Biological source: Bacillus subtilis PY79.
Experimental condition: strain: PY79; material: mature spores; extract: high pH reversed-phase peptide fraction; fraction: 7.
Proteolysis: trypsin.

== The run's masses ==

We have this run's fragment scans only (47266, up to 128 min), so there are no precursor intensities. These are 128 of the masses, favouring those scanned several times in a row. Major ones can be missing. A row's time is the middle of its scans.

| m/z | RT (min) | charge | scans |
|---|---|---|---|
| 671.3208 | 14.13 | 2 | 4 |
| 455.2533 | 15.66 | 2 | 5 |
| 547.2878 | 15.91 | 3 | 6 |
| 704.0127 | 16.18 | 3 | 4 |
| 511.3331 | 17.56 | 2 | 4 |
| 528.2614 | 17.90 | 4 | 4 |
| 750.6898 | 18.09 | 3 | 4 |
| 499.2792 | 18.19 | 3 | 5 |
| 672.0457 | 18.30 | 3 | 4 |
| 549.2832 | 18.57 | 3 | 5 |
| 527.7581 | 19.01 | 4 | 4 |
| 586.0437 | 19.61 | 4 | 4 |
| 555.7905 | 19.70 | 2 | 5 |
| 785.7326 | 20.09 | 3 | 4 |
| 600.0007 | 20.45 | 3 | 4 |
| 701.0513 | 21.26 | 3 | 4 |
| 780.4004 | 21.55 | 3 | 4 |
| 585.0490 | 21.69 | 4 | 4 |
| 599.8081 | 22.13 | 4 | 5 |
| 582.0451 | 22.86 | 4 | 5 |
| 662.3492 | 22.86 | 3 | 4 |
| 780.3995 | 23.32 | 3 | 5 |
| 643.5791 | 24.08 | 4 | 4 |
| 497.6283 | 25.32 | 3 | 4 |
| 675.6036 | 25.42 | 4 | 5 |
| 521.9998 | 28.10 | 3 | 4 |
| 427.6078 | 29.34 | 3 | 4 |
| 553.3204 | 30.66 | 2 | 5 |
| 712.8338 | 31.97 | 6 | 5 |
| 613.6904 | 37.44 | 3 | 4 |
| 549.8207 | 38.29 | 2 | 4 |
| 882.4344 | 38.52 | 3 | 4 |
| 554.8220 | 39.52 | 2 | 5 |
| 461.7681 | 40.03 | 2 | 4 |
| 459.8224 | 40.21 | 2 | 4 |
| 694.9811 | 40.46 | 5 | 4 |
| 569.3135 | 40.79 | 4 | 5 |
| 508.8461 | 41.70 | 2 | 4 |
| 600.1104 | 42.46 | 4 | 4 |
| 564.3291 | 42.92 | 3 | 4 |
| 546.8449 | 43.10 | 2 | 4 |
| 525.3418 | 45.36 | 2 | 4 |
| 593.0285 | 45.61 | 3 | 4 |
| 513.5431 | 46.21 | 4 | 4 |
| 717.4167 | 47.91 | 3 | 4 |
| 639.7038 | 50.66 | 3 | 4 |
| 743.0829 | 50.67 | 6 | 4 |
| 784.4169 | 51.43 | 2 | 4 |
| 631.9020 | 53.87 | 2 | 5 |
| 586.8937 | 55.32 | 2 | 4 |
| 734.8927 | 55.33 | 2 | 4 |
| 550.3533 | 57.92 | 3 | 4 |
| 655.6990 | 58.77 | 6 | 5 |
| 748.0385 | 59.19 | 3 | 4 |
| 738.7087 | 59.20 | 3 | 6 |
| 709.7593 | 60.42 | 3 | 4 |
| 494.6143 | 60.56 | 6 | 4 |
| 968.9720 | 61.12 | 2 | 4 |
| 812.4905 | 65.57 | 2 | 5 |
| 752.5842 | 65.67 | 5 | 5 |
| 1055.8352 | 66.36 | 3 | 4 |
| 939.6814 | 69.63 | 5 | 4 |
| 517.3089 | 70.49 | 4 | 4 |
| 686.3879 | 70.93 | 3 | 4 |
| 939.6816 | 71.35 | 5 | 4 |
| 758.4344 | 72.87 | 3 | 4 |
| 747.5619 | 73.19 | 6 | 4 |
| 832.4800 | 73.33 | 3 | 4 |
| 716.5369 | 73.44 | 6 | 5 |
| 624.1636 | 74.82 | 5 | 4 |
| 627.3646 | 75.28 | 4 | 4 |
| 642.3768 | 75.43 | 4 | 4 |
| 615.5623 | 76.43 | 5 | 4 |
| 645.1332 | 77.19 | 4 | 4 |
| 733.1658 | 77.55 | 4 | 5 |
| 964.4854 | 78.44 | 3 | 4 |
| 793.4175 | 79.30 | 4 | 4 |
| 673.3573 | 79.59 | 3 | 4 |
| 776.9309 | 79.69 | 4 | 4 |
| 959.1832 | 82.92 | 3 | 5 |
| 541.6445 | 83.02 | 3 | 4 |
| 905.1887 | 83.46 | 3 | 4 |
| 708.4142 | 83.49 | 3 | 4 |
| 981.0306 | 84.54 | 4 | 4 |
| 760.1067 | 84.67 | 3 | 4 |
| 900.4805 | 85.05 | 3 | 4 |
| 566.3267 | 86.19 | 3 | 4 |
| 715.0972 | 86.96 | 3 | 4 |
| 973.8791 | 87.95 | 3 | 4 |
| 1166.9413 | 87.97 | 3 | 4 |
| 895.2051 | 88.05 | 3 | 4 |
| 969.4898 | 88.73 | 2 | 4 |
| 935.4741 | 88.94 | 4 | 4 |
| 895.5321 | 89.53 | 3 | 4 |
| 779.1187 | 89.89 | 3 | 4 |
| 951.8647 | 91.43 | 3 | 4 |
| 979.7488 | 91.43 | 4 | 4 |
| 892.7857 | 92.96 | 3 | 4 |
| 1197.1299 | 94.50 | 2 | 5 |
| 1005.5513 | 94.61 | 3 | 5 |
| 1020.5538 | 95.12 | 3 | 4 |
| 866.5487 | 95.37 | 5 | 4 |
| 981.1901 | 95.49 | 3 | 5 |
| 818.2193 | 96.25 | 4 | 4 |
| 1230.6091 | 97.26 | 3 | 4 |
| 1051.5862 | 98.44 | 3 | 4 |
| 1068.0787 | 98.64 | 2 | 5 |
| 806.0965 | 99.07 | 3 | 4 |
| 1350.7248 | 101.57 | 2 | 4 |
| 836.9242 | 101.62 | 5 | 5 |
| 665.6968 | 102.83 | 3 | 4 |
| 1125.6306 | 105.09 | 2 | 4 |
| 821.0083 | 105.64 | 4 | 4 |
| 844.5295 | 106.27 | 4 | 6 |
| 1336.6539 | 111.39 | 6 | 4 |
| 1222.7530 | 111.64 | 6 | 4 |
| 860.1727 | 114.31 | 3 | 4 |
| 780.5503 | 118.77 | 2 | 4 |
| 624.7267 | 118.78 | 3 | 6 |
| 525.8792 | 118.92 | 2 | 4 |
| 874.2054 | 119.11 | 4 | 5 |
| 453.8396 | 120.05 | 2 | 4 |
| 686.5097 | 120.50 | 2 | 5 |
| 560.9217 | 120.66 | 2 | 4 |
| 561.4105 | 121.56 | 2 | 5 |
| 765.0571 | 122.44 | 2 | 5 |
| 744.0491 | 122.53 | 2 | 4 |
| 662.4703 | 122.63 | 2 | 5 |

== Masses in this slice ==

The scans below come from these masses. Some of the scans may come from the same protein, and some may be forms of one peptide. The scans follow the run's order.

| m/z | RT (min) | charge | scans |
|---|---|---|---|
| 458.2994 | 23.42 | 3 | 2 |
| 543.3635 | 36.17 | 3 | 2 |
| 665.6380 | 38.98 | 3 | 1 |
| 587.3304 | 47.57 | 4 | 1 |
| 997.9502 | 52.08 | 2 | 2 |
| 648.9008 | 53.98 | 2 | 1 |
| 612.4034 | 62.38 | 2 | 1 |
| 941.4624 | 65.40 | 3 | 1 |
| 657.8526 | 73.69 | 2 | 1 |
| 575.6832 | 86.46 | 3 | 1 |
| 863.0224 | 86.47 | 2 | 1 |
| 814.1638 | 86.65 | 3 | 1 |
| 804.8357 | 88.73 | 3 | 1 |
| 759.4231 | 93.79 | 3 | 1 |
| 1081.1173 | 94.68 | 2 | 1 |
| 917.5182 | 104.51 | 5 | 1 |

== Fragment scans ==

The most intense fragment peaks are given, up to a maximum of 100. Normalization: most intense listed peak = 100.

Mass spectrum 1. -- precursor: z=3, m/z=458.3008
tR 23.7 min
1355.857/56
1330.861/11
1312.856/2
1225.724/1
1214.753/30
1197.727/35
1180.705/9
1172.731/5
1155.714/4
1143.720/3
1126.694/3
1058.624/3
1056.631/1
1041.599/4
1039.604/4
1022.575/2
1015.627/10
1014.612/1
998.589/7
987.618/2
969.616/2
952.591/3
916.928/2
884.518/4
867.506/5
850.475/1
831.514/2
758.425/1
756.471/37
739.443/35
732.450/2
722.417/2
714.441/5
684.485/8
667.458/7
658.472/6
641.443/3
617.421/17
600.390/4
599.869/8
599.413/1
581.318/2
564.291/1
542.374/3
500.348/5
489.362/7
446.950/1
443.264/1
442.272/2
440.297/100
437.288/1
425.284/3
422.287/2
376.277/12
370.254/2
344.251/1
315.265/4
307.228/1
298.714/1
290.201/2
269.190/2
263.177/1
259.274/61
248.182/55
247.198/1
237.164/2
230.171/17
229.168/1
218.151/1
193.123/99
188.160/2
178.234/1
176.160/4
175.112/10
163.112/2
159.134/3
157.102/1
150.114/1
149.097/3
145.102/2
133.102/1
Potential peptides:
* [+229.1629]-RRVDQLK[+229.1629] (0.90)
Labelled peaks:
- whole tag, 230.17
- b2-NH3(2+), 263.18
- y1, 376.28
- y2, 489.36
- b2, 542.37
- y3-H2O, 599.41
- y3-NH3, 600.39
- y3, 617.42
- b3, 641.44
- y4-H2O, 714.44
- y4, 732.45
- b4-NH3, 739.44
- b4, 756.47
- y5, 831.51
- b5-NH3, 867.51
- y6-H2O, 969.62
- y6, 987.62

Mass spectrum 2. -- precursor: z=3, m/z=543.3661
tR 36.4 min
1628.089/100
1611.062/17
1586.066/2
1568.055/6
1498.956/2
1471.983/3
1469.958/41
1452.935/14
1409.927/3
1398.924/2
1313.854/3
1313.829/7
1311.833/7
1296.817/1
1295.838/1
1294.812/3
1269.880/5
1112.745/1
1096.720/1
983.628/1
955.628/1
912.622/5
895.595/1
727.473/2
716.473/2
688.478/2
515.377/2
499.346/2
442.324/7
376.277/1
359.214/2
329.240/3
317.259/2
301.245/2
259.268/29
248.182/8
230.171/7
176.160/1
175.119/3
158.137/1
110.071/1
Potential peptides:
* [+229.1629]-EK[+229.1629]PGILK[+229.1629]R (0.85)
Labelled peaks:
- y1, 175.12
- whole tag, 230.17
- b1, 359.21
- a2, 688.48
- b2, 716.47
- y6-NH3, 895.60
- y6, 912.62
- b5, 983.63
- b6, 1096.72
- y7, 1269.88
- precursor, 1628.09

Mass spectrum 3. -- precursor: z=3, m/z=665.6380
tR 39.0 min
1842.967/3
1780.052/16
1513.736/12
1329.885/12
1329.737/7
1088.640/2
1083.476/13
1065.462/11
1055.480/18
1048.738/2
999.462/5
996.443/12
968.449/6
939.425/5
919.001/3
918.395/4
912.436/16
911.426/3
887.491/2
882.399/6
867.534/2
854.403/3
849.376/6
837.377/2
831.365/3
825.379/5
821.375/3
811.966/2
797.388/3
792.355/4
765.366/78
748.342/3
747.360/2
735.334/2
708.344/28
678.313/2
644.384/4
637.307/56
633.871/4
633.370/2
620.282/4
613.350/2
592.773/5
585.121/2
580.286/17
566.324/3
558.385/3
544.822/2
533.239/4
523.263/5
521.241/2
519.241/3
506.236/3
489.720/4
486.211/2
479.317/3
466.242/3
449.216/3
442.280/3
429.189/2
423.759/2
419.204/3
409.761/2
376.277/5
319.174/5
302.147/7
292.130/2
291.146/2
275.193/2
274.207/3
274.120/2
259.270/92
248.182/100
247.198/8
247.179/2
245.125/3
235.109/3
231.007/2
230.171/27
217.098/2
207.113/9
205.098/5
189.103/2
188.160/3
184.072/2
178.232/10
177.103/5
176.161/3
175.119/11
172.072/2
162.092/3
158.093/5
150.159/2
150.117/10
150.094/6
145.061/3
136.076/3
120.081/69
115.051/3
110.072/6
Potential peptides:
* [+229.1629]-FSSC[+57.0215]GGGGGSFGAGGGFGSR (0.99)
Labelled peaks:
- int GG, 115.05
- imm(F), 120.08
- int GS, 145.06
- y1-NH3, 158.09
- int GGG, 172.07
- y1, 175.12
- int FG-CO, 177.10
- int FG, 205.10
- int SF-CO, 207.11
- int SF-H2O, 217.10
- whole tag, 230.17
- int SF, 235.11
- y2-NH3, 245.13
- int GSF-H2O, 274.12
- int GSF, 292.13
- y3-NH3, 302.15
- y3, 319.17
- y4-NH3, 449.22
- y4, 466.24
- y5-NH3, 506.24
- y5, 523.26
- y6, 580.29
- y7-NH3, 620.28
- y7, 637.31
- y8, 708.34
- y9-H2O, 747.36
- y9-NH3, 748.34
- y9, 765.37
- a6, 797.39
- b6, 825.38
- a7, 854.40
- b7, 882.40
- a8, 911.43
- y10, 912.44
- b8, 939.43
- a9, 968.45
- b9, 996.44
- y11, 999.46
- a10, 1055.48
- b10-H2O, 1065.46
- b10, 1083.48

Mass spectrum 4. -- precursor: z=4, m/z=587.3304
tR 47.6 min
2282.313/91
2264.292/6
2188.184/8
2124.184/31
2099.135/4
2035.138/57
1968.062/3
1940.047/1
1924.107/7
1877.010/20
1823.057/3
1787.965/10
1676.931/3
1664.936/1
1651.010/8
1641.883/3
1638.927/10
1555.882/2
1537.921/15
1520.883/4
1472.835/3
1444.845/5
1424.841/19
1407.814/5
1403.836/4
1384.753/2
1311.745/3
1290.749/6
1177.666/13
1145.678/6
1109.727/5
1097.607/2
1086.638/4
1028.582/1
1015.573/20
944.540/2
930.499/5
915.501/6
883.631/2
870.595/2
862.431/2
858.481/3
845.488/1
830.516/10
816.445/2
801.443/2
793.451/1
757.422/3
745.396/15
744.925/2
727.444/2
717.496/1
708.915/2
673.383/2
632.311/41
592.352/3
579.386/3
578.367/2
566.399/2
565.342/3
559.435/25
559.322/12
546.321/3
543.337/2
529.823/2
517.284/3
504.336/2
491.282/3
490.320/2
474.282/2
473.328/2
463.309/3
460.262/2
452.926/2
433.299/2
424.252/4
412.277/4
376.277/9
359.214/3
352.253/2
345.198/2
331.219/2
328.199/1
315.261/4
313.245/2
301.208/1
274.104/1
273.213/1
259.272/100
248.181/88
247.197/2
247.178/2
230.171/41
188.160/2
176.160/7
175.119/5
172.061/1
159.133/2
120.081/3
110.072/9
Potential peptides: not identified

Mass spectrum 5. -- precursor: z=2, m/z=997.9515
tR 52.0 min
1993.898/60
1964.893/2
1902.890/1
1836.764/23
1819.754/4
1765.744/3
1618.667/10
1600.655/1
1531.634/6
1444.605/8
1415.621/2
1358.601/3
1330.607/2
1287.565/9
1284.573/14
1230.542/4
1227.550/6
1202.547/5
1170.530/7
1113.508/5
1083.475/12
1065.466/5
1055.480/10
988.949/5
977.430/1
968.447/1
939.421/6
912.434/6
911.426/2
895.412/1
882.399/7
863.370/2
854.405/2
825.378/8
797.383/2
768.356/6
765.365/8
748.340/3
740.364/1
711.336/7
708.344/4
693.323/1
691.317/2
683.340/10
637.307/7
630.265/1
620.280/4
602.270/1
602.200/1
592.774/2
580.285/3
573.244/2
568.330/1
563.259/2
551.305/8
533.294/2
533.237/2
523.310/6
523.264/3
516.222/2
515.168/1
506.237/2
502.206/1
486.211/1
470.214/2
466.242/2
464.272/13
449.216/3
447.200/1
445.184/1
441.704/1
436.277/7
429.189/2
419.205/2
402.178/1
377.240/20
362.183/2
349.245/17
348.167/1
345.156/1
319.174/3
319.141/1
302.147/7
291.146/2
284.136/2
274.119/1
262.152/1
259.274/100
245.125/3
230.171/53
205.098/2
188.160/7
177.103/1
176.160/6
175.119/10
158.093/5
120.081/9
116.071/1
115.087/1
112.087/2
The same neutral mass as scan 3, in a different charge state, but 13 min later. Shared peaks include scan 3's y3, y4, y5, y6, y7, y8, y9 and y10.
Potential peptides:
* [+229.1629]-FSSC[+57.0215]GGGGGSFGAGGGFGSR (0.99)
Labelled peaks:
- imm(R-NH3), 112.09
- imm(F), 120.08
- y1-NH3, 158.09
- y1, 175.12
- int FG-CO, 177.10
- int FG, 205.10
- whole tag, 230.17
- y2-NH3, 245.13
- y2, 262.15
- y3-NH3, 302.15
- int GGGF, 319.14
- y3, 319.17
- a1, 349.25
- b1, 377.24
- a2, 436.28
- y4-NH3, 449.22
- b2, 464.27
- y4, 466.24
- y5-NH3, 506.24
- y5, 523.26
- a3, 523.31
- b3-H2O, 533.29
- b3, 551.31
- y6-NH3, 563.26
- y6, 580.29
- y7-NH3, 620.28
- y7, 637.31
- a4, 683.34
- y8-NH3, 691.32
- b4-H2O, 693.32
- y8, 708.34
- b4, 711.34
- a5, 740.36
- y9-NH3, 748.34
- y9, 765.37
- b5, 768.36
- a6, 797.38
- b6, 825.38
- a7, 854.41
- b7, 882.40
- y10-NH3, 895.41
- a8, 911.43
- y10, 912.43
- b8, 939.42
- precursor-H2O(2+), 988.95
- a10, 1055.48
- b10-H2O, 1065.47
- b10, 1083.48
- y13, 1113.51
- y14, 1170.53
- a11, 1202.55
- y15, 1227.55
- b11, 1230.54
- y16, 1284.57
- b12, 1287.57
- a13, 1330.61
- b13, 1358.60
- b14, 1415.62
- y17, 1444.61
- y18, 1531.63
- y19-H2O, 1600.66
- y19, 1618.67

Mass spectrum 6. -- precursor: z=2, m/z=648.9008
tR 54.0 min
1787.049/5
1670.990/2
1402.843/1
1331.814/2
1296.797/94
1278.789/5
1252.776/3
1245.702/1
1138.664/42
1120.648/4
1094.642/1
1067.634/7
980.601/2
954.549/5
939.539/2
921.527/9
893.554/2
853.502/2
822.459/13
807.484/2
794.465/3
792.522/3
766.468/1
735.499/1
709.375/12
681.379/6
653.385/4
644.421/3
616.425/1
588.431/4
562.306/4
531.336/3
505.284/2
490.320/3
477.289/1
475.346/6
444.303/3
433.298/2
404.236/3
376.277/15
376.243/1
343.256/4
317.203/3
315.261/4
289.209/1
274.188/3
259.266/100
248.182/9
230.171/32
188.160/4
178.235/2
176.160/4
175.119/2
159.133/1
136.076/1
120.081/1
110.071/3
Potential peptides:
* [+229.1629]-SSTGFLVK[+229.1629] (0.99)
Labelled peaks:
- imm(F), 120.08
- whole tag, 230.17
- a1, 289.21
- b1, 317.20
- a2, 376.24
- y1, 376.28
- b2, 404.24
- y2, 475.35
- a3, 477.29
- b3, 505.28
- b4, 562.31
- y3, 588.43
- a5, 681.38
- b5, 709.38
- y4, 735.50
- y5, 792.52
- a6, 794.47
- b6, 822.46
- b7, 921.53
- y7, 980.60
- precursor, 1296.80

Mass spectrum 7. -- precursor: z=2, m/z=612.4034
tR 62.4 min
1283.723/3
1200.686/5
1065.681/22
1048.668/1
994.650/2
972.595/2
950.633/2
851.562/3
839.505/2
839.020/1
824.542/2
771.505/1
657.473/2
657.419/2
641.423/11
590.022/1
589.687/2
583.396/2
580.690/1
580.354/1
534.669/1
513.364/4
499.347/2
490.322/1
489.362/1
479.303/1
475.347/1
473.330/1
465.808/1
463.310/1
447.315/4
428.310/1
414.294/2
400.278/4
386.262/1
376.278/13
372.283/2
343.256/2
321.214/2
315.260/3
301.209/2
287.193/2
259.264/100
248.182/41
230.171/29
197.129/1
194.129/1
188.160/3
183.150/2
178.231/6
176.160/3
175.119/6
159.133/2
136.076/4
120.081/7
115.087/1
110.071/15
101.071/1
Potential peptides:
* [+229.1629]-GIIQPIVVR (0.85)
Labelled peaks:
- imm(Q), 101.07
- y1, 175.12
- whole tag, 230.17
- b1, 287.19
- a2, 372.28
- b2, 400.28
- b3, 513.36
- y5, 583.40
- b4, 641.42
- y7, 824.54
- b6, 851.56
- b7, 950.63

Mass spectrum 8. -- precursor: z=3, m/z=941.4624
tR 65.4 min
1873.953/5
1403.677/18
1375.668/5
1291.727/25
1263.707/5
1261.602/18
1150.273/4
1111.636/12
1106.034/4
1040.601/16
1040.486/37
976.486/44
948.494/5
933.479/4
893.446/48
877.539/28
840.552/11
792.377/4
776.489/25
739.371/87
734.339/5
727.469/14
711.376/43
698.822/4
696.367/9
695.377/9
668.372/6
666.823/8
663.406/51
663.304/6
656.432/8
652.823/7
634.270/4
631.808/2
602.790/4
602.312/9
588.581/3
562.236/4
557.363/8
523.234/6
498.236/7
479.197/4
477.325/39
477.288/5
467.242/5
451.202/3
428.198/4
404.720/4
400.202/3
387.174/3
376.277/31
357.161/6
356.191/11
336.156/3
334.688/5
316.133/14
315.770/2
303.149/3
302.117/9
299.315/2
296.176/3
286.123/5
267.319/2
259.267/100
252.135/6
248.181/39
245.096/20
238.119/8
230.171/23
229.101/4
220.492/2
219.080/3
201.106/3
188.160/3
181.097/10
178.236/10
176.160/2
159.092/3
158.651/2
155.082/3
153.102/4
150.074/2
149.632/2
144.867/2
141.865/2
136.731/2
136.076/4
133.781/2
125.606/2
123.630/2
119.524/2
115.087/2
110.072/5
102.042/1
Potential peptides: unassigned

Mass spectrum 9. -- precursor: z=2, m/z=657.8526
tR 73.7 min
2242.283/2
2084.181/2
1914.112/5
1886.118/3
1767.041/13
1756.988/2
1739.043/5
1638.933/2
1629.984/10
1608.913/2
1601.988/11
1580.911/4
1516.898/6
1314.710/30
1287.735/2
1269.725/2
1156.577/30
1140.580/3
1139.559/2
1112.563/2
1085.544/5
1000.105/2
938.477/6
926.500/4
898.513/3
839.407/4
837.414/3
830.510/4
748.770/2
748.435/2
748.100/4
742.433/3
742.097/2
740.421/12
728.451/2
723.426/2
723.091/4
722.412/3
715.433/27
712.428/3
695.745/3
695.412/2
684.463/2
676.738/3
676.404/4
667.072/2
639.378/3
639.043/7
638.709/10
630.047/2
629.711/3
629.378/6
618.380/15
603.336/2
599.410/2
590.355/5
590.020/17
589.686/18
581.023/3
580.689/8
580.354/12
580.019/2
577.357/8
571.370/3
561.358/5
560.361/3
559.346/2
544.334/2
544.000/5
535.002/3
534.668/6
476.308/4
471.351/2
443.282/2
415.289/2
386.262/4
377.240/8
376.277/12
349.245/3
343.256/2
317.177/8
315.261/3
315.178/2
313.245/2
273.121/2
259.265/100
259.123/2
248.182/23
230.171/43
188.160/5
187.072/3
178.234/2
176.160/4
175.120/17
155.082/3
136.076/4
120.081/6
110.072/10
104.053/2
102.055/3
Potential peptides:
* [+229.1629]-FVTYWVDR (0.90)
Labelled peaks:
- imm(F), 120.08
- imm(Y), 136.08
- y1, 175.12
- whole tag, 230.17
- y2-NH3, 273.12
- a1, 349.25
- b1, 377.24
- b2, 476.31
- b3-H2O, 559.35
- b3, 577.36
- a4, 712.43
- b4-H2O, 722.41
- b4, 740.42
- y6, 839.41
- b5, 926.50
- y7, 938.48
- precursor, 1314.71

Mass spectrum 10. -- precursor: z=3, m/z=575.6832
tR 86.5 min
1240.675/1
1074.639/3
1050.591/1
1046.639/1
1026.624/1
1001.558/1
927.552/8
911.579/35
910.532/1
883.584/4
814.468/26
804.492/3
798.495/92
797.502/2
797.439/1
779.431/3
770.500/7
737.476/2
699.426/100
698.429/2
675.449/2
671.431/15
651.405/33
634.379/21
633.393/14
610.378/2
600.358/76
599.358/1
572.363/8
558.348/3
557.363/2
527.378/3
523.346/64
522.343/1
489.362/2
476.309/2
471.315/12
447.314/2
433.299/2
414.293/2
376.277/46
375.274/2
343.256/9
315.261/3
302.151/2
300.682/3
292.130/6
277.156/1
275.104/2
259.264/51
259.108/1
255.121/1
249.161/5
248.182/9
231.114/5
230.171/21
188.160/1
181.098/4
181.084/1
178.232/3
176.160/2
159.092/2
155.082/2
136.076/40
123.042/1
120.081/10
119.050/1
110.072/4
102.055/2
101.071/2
Potential peptides:
* [+229.1629]-LQEVVLYQFK[+229.1629] (0.99)
Labelled peaks:
- imm(Q), 101.07
- imm(E), 102.06
- imm(F), 120.08
- imm(Y), 136.08
- whole tag, 230.17
- int LY-CO, 249.16
- int LY, 277.16
- int YQ, 292.13
- a1, 315.26
- b1, 343.26
- y1, 376.28
- b2, 471.32
- y2, 523.35
- a3, 572.36
- b3, 600.36
- y3-H2O, 633.39
- y3-NH3, 634.38
- y3, 651.41
- a4, 671.43
- b4, 699.43
- a5, 770.50
- y4-NH3, 797.44
- b5, 798.50
- y4, 814.47
- a6, 883.58
- y5-NH3, 910.53
- b6, 911.58
- y5, 927.55
- y6, 1026.62
- b7, 1074.64

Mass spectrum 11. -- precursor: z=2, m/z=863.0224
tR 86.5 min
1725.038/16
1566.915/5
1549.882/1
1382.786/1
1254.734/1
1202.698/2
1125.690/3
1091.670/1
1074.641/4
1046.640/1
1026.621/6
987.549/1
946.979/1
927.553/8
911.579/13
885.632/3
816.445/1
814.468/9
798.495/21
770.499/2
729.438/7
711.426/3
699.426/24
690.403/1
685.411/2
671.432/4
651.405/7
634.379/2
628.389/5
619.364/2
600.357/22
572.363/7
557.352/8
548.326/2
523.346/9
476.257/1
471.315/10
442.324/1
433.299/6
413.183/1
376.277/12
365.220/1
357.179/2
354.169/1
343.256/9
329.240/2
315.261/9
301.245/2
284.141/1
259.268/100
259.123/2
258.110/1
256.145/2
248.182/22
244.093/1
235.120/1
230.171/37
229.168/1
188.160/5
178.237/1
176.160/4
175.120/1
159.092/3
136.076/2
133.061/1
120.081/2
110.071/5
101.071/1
Same neutral mass as scan 10, in a different charge state and at about the same time. The peaks in common include scan 10's b6, b7, y1, y2, y3, y4, y5 and y6.
Potential peptides:
* [+229.1629]-LQEVVLYQFK[+229.1629] (0.99)
Labelled peaks:
- imm(Q), 101.07
- imm(F), 120.08
- imm(Y), 136.08
- whole tag, 230.17
- int QE, 258.11
- a1, 315.26
- b1, 343.26
- int QEV, 357.18
- y1, 376.28
- b2, 471.32
- y2, 523.35
- a3, 572.36
- b3, 600.36
- y3-NH3, 634.38
- y3, 651.41
- a4, 671.43
- b4, 699.43
- a5, 770.50
- b5, 798.50
- y4, 814.47
- b6, 911.58
- y5, 927.55
- y6, 1026.62
- b7, 1074.64
- y7, 1125.69
- b8, 1202.70
- y8, 1254.73
- y9, 1382.79
- precursor, 1725.04

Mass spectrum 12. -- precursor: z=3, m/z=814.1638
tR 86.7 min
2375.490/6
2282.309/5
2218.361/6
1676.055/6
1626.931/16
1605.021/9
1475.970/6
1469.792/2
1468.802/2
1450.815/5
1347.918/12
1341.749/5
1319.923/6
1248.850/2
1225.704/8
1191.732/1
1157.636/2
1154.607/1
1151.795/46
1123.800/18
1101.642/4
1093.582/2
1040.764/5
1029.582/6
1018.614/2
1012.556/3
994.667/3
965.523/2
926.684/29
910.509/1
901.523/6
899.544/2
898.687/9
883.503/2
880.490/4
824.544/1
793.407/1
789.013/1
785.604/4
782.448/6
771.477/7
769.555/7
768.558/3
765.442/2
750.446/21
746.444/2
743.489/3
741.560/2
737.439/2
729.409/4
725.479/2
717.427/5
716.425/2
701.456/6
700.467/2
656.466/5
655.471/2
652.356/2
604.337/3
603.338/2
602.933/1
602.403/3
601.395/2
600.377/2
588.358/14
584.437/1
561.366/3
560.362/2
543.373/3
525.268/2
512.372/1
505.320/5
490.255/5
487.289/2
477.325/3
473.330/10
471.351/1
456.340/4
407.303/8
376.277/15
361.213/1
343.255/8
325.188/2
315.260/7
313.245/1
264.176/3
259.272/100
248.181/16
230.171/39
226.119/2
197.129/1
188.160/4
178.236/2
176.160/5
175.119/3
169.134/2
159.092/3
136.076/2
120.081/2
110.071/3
Potential peptides:
* [+229.1629]-LLK[+229.1629]LPQPVQEAIM[+15.9949]EK[+229.1629] (0.99)
Labelled peaks:
- whole tag, 230.17
- a1, 315.26
- int QPV, 325.19
- b1, 343.26
- y1, 376.28
- b3(2+), 407.30
- b2, 456.34
- y2, 505.32
- b5(2+), 512.37
- int PVQEA, 525.27
- int LK[+229.1629]L, 584.44
- y3-CH4SO, 588.36
- y3, 652.36
- y4, 765.44
- a3, 785.60
- a4, 898.69
- y6-CH4SO, 901.52
- b4, 926.68
- y6, 965.52
- y7-CH4SO, 1029.58
- y7, 1093.58
- a6, 1123.80
- b6, 1151.80
- y9-CH4SO, 1225.70
- b7, 1248.85
- a8, 1319.92
- b8, 1347.92
- y11-CH4SO, 1450.82
- b9, 1475.97
- b10, 1605.02
- b11, 1676.06
Another precursor seems to contribute: [+229.1629]-MEILYWSPK[+229.1629]/2 at m/z 812.96, with y2 473.33, b2 490.26, y3 560.36, b3 603.34, b4 716.43, y4 746.44

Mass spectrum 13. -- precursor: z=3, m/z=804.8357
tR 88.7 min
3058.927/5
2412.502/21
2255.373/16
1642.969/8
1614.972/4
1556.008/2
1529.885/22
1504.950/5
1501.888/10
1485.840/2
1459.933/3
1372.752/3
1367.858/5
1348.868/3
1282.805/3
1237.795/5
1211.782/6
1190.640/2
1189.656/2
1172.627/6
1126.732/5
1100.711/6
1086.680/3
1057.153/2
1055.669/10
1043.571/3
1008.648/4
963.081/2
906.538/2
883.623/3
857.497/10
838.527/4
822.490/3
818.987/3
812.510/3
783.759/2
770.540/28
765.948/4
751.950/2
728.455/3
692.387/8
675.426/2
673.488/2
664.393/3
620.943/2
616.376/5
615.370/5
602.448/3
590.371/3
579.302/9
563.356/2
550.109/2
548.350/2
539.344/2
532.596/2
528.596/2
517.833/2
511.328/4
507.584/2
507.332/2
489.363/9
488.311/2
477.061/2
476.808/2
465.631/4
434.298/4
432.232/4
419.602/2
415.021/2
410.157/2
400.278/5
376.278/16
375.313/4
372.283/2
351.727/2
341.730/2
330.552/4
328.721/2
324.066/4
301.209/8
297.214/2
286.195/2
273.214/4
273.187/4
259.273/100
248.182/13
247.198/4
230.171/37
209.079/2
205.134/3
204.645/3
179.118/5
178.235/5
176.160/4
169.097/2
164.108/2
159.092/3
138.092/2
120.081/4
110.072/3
Potential peptides:
* [+229.1629]-AVQSLEWEK[+229.1629]IPAIIK[+229.1629] (0.99)
Labelled peaks:
- imm(W), 159.09
- whole tag, 230.17
- a1, 273.21
- b1, 301.21
- a2, 372.28
- y1, 376.28
- b2, 400.28
- y2, 489.36
- y3, 602.45
- b4, 615.37
- y7(2+), 620.94
- y4, 673.49
- b5, 728.46
- y5, 770.54
- b6, 857.50
- y6, 883.62
- b7, 1043.57
- b8, 1172.63
- a9, 1501.89
- b9, 1529.89
- y9, 1556.01
- a10, 1614.97
- b10, 1642.97
- precursor, 2412.50

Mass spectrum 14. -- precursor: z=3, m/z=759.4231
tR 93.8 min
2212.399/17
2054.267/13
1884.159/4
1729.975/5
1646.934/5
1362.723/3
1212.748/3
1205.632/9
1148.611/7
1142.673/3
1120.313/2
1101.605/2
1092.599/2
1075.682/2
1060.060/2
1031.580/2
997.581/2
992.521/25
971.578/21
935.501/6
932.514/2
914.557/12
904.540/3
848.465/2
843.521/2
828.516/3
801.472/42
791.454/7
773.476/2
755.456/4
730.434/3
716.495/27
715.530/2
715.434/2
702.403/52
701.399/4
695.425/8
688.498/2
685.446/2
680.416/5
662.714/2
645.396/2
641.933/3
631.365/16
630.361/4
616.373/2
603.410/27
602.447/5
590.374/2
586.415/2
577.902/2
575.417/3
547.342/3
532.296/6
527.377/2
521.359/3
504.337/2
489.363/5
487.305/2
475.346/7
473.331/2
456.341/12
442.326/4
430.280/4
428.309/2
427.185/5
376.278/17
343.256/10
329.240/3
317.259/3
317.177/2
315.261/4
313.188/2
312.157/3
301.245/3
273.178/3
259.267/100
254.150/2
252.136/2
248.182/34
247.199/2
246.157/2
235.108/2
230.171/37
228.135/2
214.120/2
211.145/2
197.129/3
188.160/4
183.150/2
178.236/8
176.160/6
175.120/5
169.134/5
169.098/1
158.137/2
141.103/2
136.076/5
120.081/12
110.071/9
Potential peptides:
* [+229.1629]-NSTVAVLGVGGVGSFAAEALAR at M+1 (0.99)
Labelled peaks:
- imm(F), 120.08
- y1, 175.12
- int GVG, 214.12
- whole tag, 230.17
- y2, 246.16
- int VGGV, 313.19
- y4, 430.28
- b3, 532.30
- y6, 630.36
- b4, 631.37
- y7, 701.40
- b5, 702.40
- a6, 773.48
- b6, 801.47
- y8, 848.47
- b7, 914.56
- y9, 935.50
- b8, 971.58
- y10, 992.52
- y12, 1148.61
- y13, 1205.63

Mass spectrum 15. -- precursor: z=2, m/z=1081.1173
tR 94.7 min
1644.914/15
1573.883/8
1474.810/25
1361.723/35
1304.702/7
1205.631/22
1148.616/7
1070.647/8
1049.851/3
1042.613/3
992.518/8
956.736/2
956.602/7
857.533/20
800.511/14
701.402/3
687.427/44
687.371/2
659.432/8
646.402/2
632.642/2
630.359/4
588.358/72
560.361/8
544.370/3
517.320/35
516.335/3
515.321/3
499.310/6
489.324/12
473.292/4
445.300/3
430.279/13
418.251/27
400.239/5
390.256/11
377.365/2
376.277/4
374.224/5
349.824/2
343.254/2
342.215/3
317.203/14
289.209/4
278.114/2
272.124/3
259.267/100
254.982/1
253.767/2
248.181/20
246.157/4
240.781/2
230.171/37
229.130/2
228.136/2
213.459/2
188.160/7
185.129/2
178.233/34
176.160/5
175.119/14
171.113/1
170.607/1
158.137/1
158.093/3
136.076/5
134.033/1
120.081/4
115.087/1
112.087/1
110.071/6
Potential peptides:
* [+229.1629]-STVAVLGVGGVGSFAAEALAR (0.99)
Labelled peaks:
- imm(R-NH3), 112.09
- imm(F), 120.08
- y1-NH3, 158.09
- int VA, 171.11
- y1, 175.12
- int AL, 185.13
- y2-NH3, 229.13
- whole tag, 230.17
- y2, 246.16
- int AAE, 272.12
- a1, 289.21
- b1, 317.20
- y3-NH3, 342.22
- a2, 390.26
- b2-H2O, 400.24
- b2, 418.25
- y4, 430.28
- a3, 489.32
- b3-H2O, 499.31
- b3, 517.32
- a4, 560.36
- b4, 588.36
- y6, 630.36
- a5, 659.43
- b5, 687.43
- y7, 701.40
- b6, 800.51
- b7, 857.53
- b8, 956.60
- y10, 992.52
- b10, 1070.65
- y12, 1148.62
- y13, 1205.63
- y14, 1304.70
- y15, 1361.72
- y16, 1474.81
- y17, 1573.88
- y18, 1644.91

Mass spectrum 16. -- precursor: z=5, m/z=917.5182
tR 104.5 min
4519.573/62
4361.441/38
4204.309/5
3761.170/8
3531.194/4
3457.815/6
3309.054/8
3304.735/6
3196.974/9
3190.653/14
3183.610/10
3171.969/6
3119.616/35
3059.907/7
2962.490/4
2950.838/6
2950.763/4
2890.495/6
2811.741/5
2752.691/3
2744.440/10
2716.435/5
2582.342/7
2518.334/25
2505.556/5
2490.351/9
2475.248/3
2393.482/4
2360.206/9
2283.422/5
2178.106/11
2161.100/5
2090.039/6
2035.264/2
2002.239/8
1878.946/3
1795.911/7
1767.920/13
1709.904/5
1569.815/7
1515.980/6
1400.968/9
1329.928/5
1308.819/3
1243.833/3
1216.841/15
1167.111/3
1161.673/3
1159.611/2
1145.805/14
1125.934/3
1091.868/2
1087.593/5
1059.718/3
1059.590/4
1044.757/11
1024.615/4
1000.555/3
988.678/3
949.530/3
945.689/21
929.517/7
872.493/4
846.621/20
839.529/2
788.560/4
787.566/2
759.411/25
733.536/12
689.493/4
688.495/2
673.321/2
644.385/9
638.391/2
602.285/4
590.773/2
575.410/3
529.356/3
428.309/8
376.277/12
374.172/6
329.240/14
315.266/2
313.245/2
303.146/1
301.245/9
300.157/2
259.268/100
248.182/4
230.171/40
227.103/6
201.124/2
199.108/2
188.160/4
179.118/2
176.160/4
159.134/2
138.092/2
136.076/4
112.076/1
Potential peptides:
* [+229.1629]-VVTDDIGASYYRPEM[+15.9949]PNAK[+229.1629]PEFIDALATVVLK[+229.1629]K[+229.1629] (0.99)
Labelled peaks:
- imm(Y), 136.08
- whole tag, 230.17
- int IDA, 300.16
- a1, 301.25
- b1, 329.24
- int PEF, 374.17
- y1, 376.28
- b2, 428.31
- b3, 529.36
- int PEFID, 602.29
- b4, 644.39
- int PEFIDA, 673.32
- y2, 733.54
- b5, 759.41
- y3, 846.62
- b6, 872.49
- b7, 929.52
- y4, 945.69
- b8, 1000.56
- y5, 1044.76
- a9, 1059.59
- b9, 1087.59
- y6, 1145.81
- y7, 1216.84
- y8, 1329.93
- y9, 1400.97
- y10, 1515.98
- b12, 1569.82
- a14, 1767.92
- b14, 1795.91
- b15-CH4SO, 1878.95
- y14, 2002.24
- b17-CH4SO, 2090.04
- b19-CH4SO, 2518.33
- b19, 2582.34
- b21-CH4SO, 2744.44
- y21-CH4SO, 2950.76
- b24-CH4SO, 3119.62
- b24, 3183.61
- b25-CH4SO, 3190.65
- y28-CH4SO, 3761.17

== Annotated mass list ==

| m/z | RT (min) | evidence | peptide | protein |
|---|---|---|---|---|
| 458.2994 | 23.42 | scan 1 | [+229.1629]-RRVDQLK[+229.1629] | KRT1 of Homo sapiens (or a close relative), a contaminant |
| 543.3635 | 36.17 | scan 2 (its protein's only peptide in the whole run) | [+229.1629]-EK[+229.1629]PGILK[+229.1629]R | yutG (rests on one peptide) |
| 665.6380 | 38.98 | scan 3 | [+229.1629]-FSSC[+57.0215]GGGGGSFGAGGGFGSR | KRT1 of Homo sapiens (or a close relative), a contaminant |
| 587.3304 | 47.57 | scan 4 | no label | - |
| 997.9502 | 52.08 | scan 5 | [+229.1629]-FSSC[+57.0215]GGGGGSFGAGGGFGSR | KRT1 of Homo sapiens (or a close relative), a contaminant |
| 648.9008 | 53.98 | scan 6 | [+229.1629]-SSTGFLVK[+229.1629] | rtp |
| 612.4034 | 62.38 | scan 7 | [+229.1629]-GIIQPIVVR | noc |
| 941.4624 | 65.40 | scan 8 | no label | - |
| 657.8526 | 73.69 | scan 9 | [+229.1629]-FVTYWVDR | cpfC |
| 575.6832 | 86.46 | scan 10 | [+229.1629]-LQEVVLYQFK[+229.1629] | rtp |
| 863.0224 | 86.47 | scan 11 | [+229.1629]-LQEVVLYQFK[+229.1629] | rtp |
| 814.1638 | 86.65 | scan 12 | [+229.1629]-LLK[+229.1629]LPQPVQEAIM[+15.9949]EK[+229.1629] | noc |
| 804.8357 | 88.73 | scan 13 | [+229.1629]-AVQSLEWEK[+229.1629]IPAIIK[+229.1629] | noc |
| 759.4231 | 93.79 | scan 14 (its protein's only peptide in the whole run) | [+229.1629]-NSTVAVLGVGGVGSFAAEALAR at M+1 | tcdA (rests on one peptide) |
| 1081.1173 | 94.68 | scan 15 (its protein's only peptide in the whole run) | [+229.1629]-STVAVLGVGGVGSFAAEALAR | tcdA (rests on one peptide) |
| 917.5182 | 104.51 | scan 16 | [+229.1629]-VVTDDIGASYYRPEM[+15.9949]PNAK[+229.1629]PEFIDALATVVLK[+229.1629]K[+229.1629] | cpfC |

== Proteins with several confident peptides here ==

- Scans 1, 3 and 5: 2 peptides of Keratin, type II cytoskeletal 1 (KRT1, P04264, Homo sapiens), a common contaminant. These scans cover residues 46-65 and 240-246 of its 644 residues.
- Scans 6, 10 and 11: 2 peptides of Replication termination protein (rtp, P0CI76). These scans cover residues 7-14 and 82-91 of its 122 residues.
- Scans 7, 12 and 13: 3 peptides of Nucleoid occlusion protein (noc, P37524). These scans cover residues 65-73, 92-106 and 167-181 of its 283 residues.
- Scans 9 and 16: 2 peptides of Coproporphyrin III ferrochelatase (cpfC, P32396). These scans cover residues 153-160 and 275-307 of its 310 residues.
- Scans 14 and 15: 2 peptides of tRNA threonylcarbamoyladenosine dehydratase (tcdA, O32037). These scans cover residues 22-43 of its 254 residues.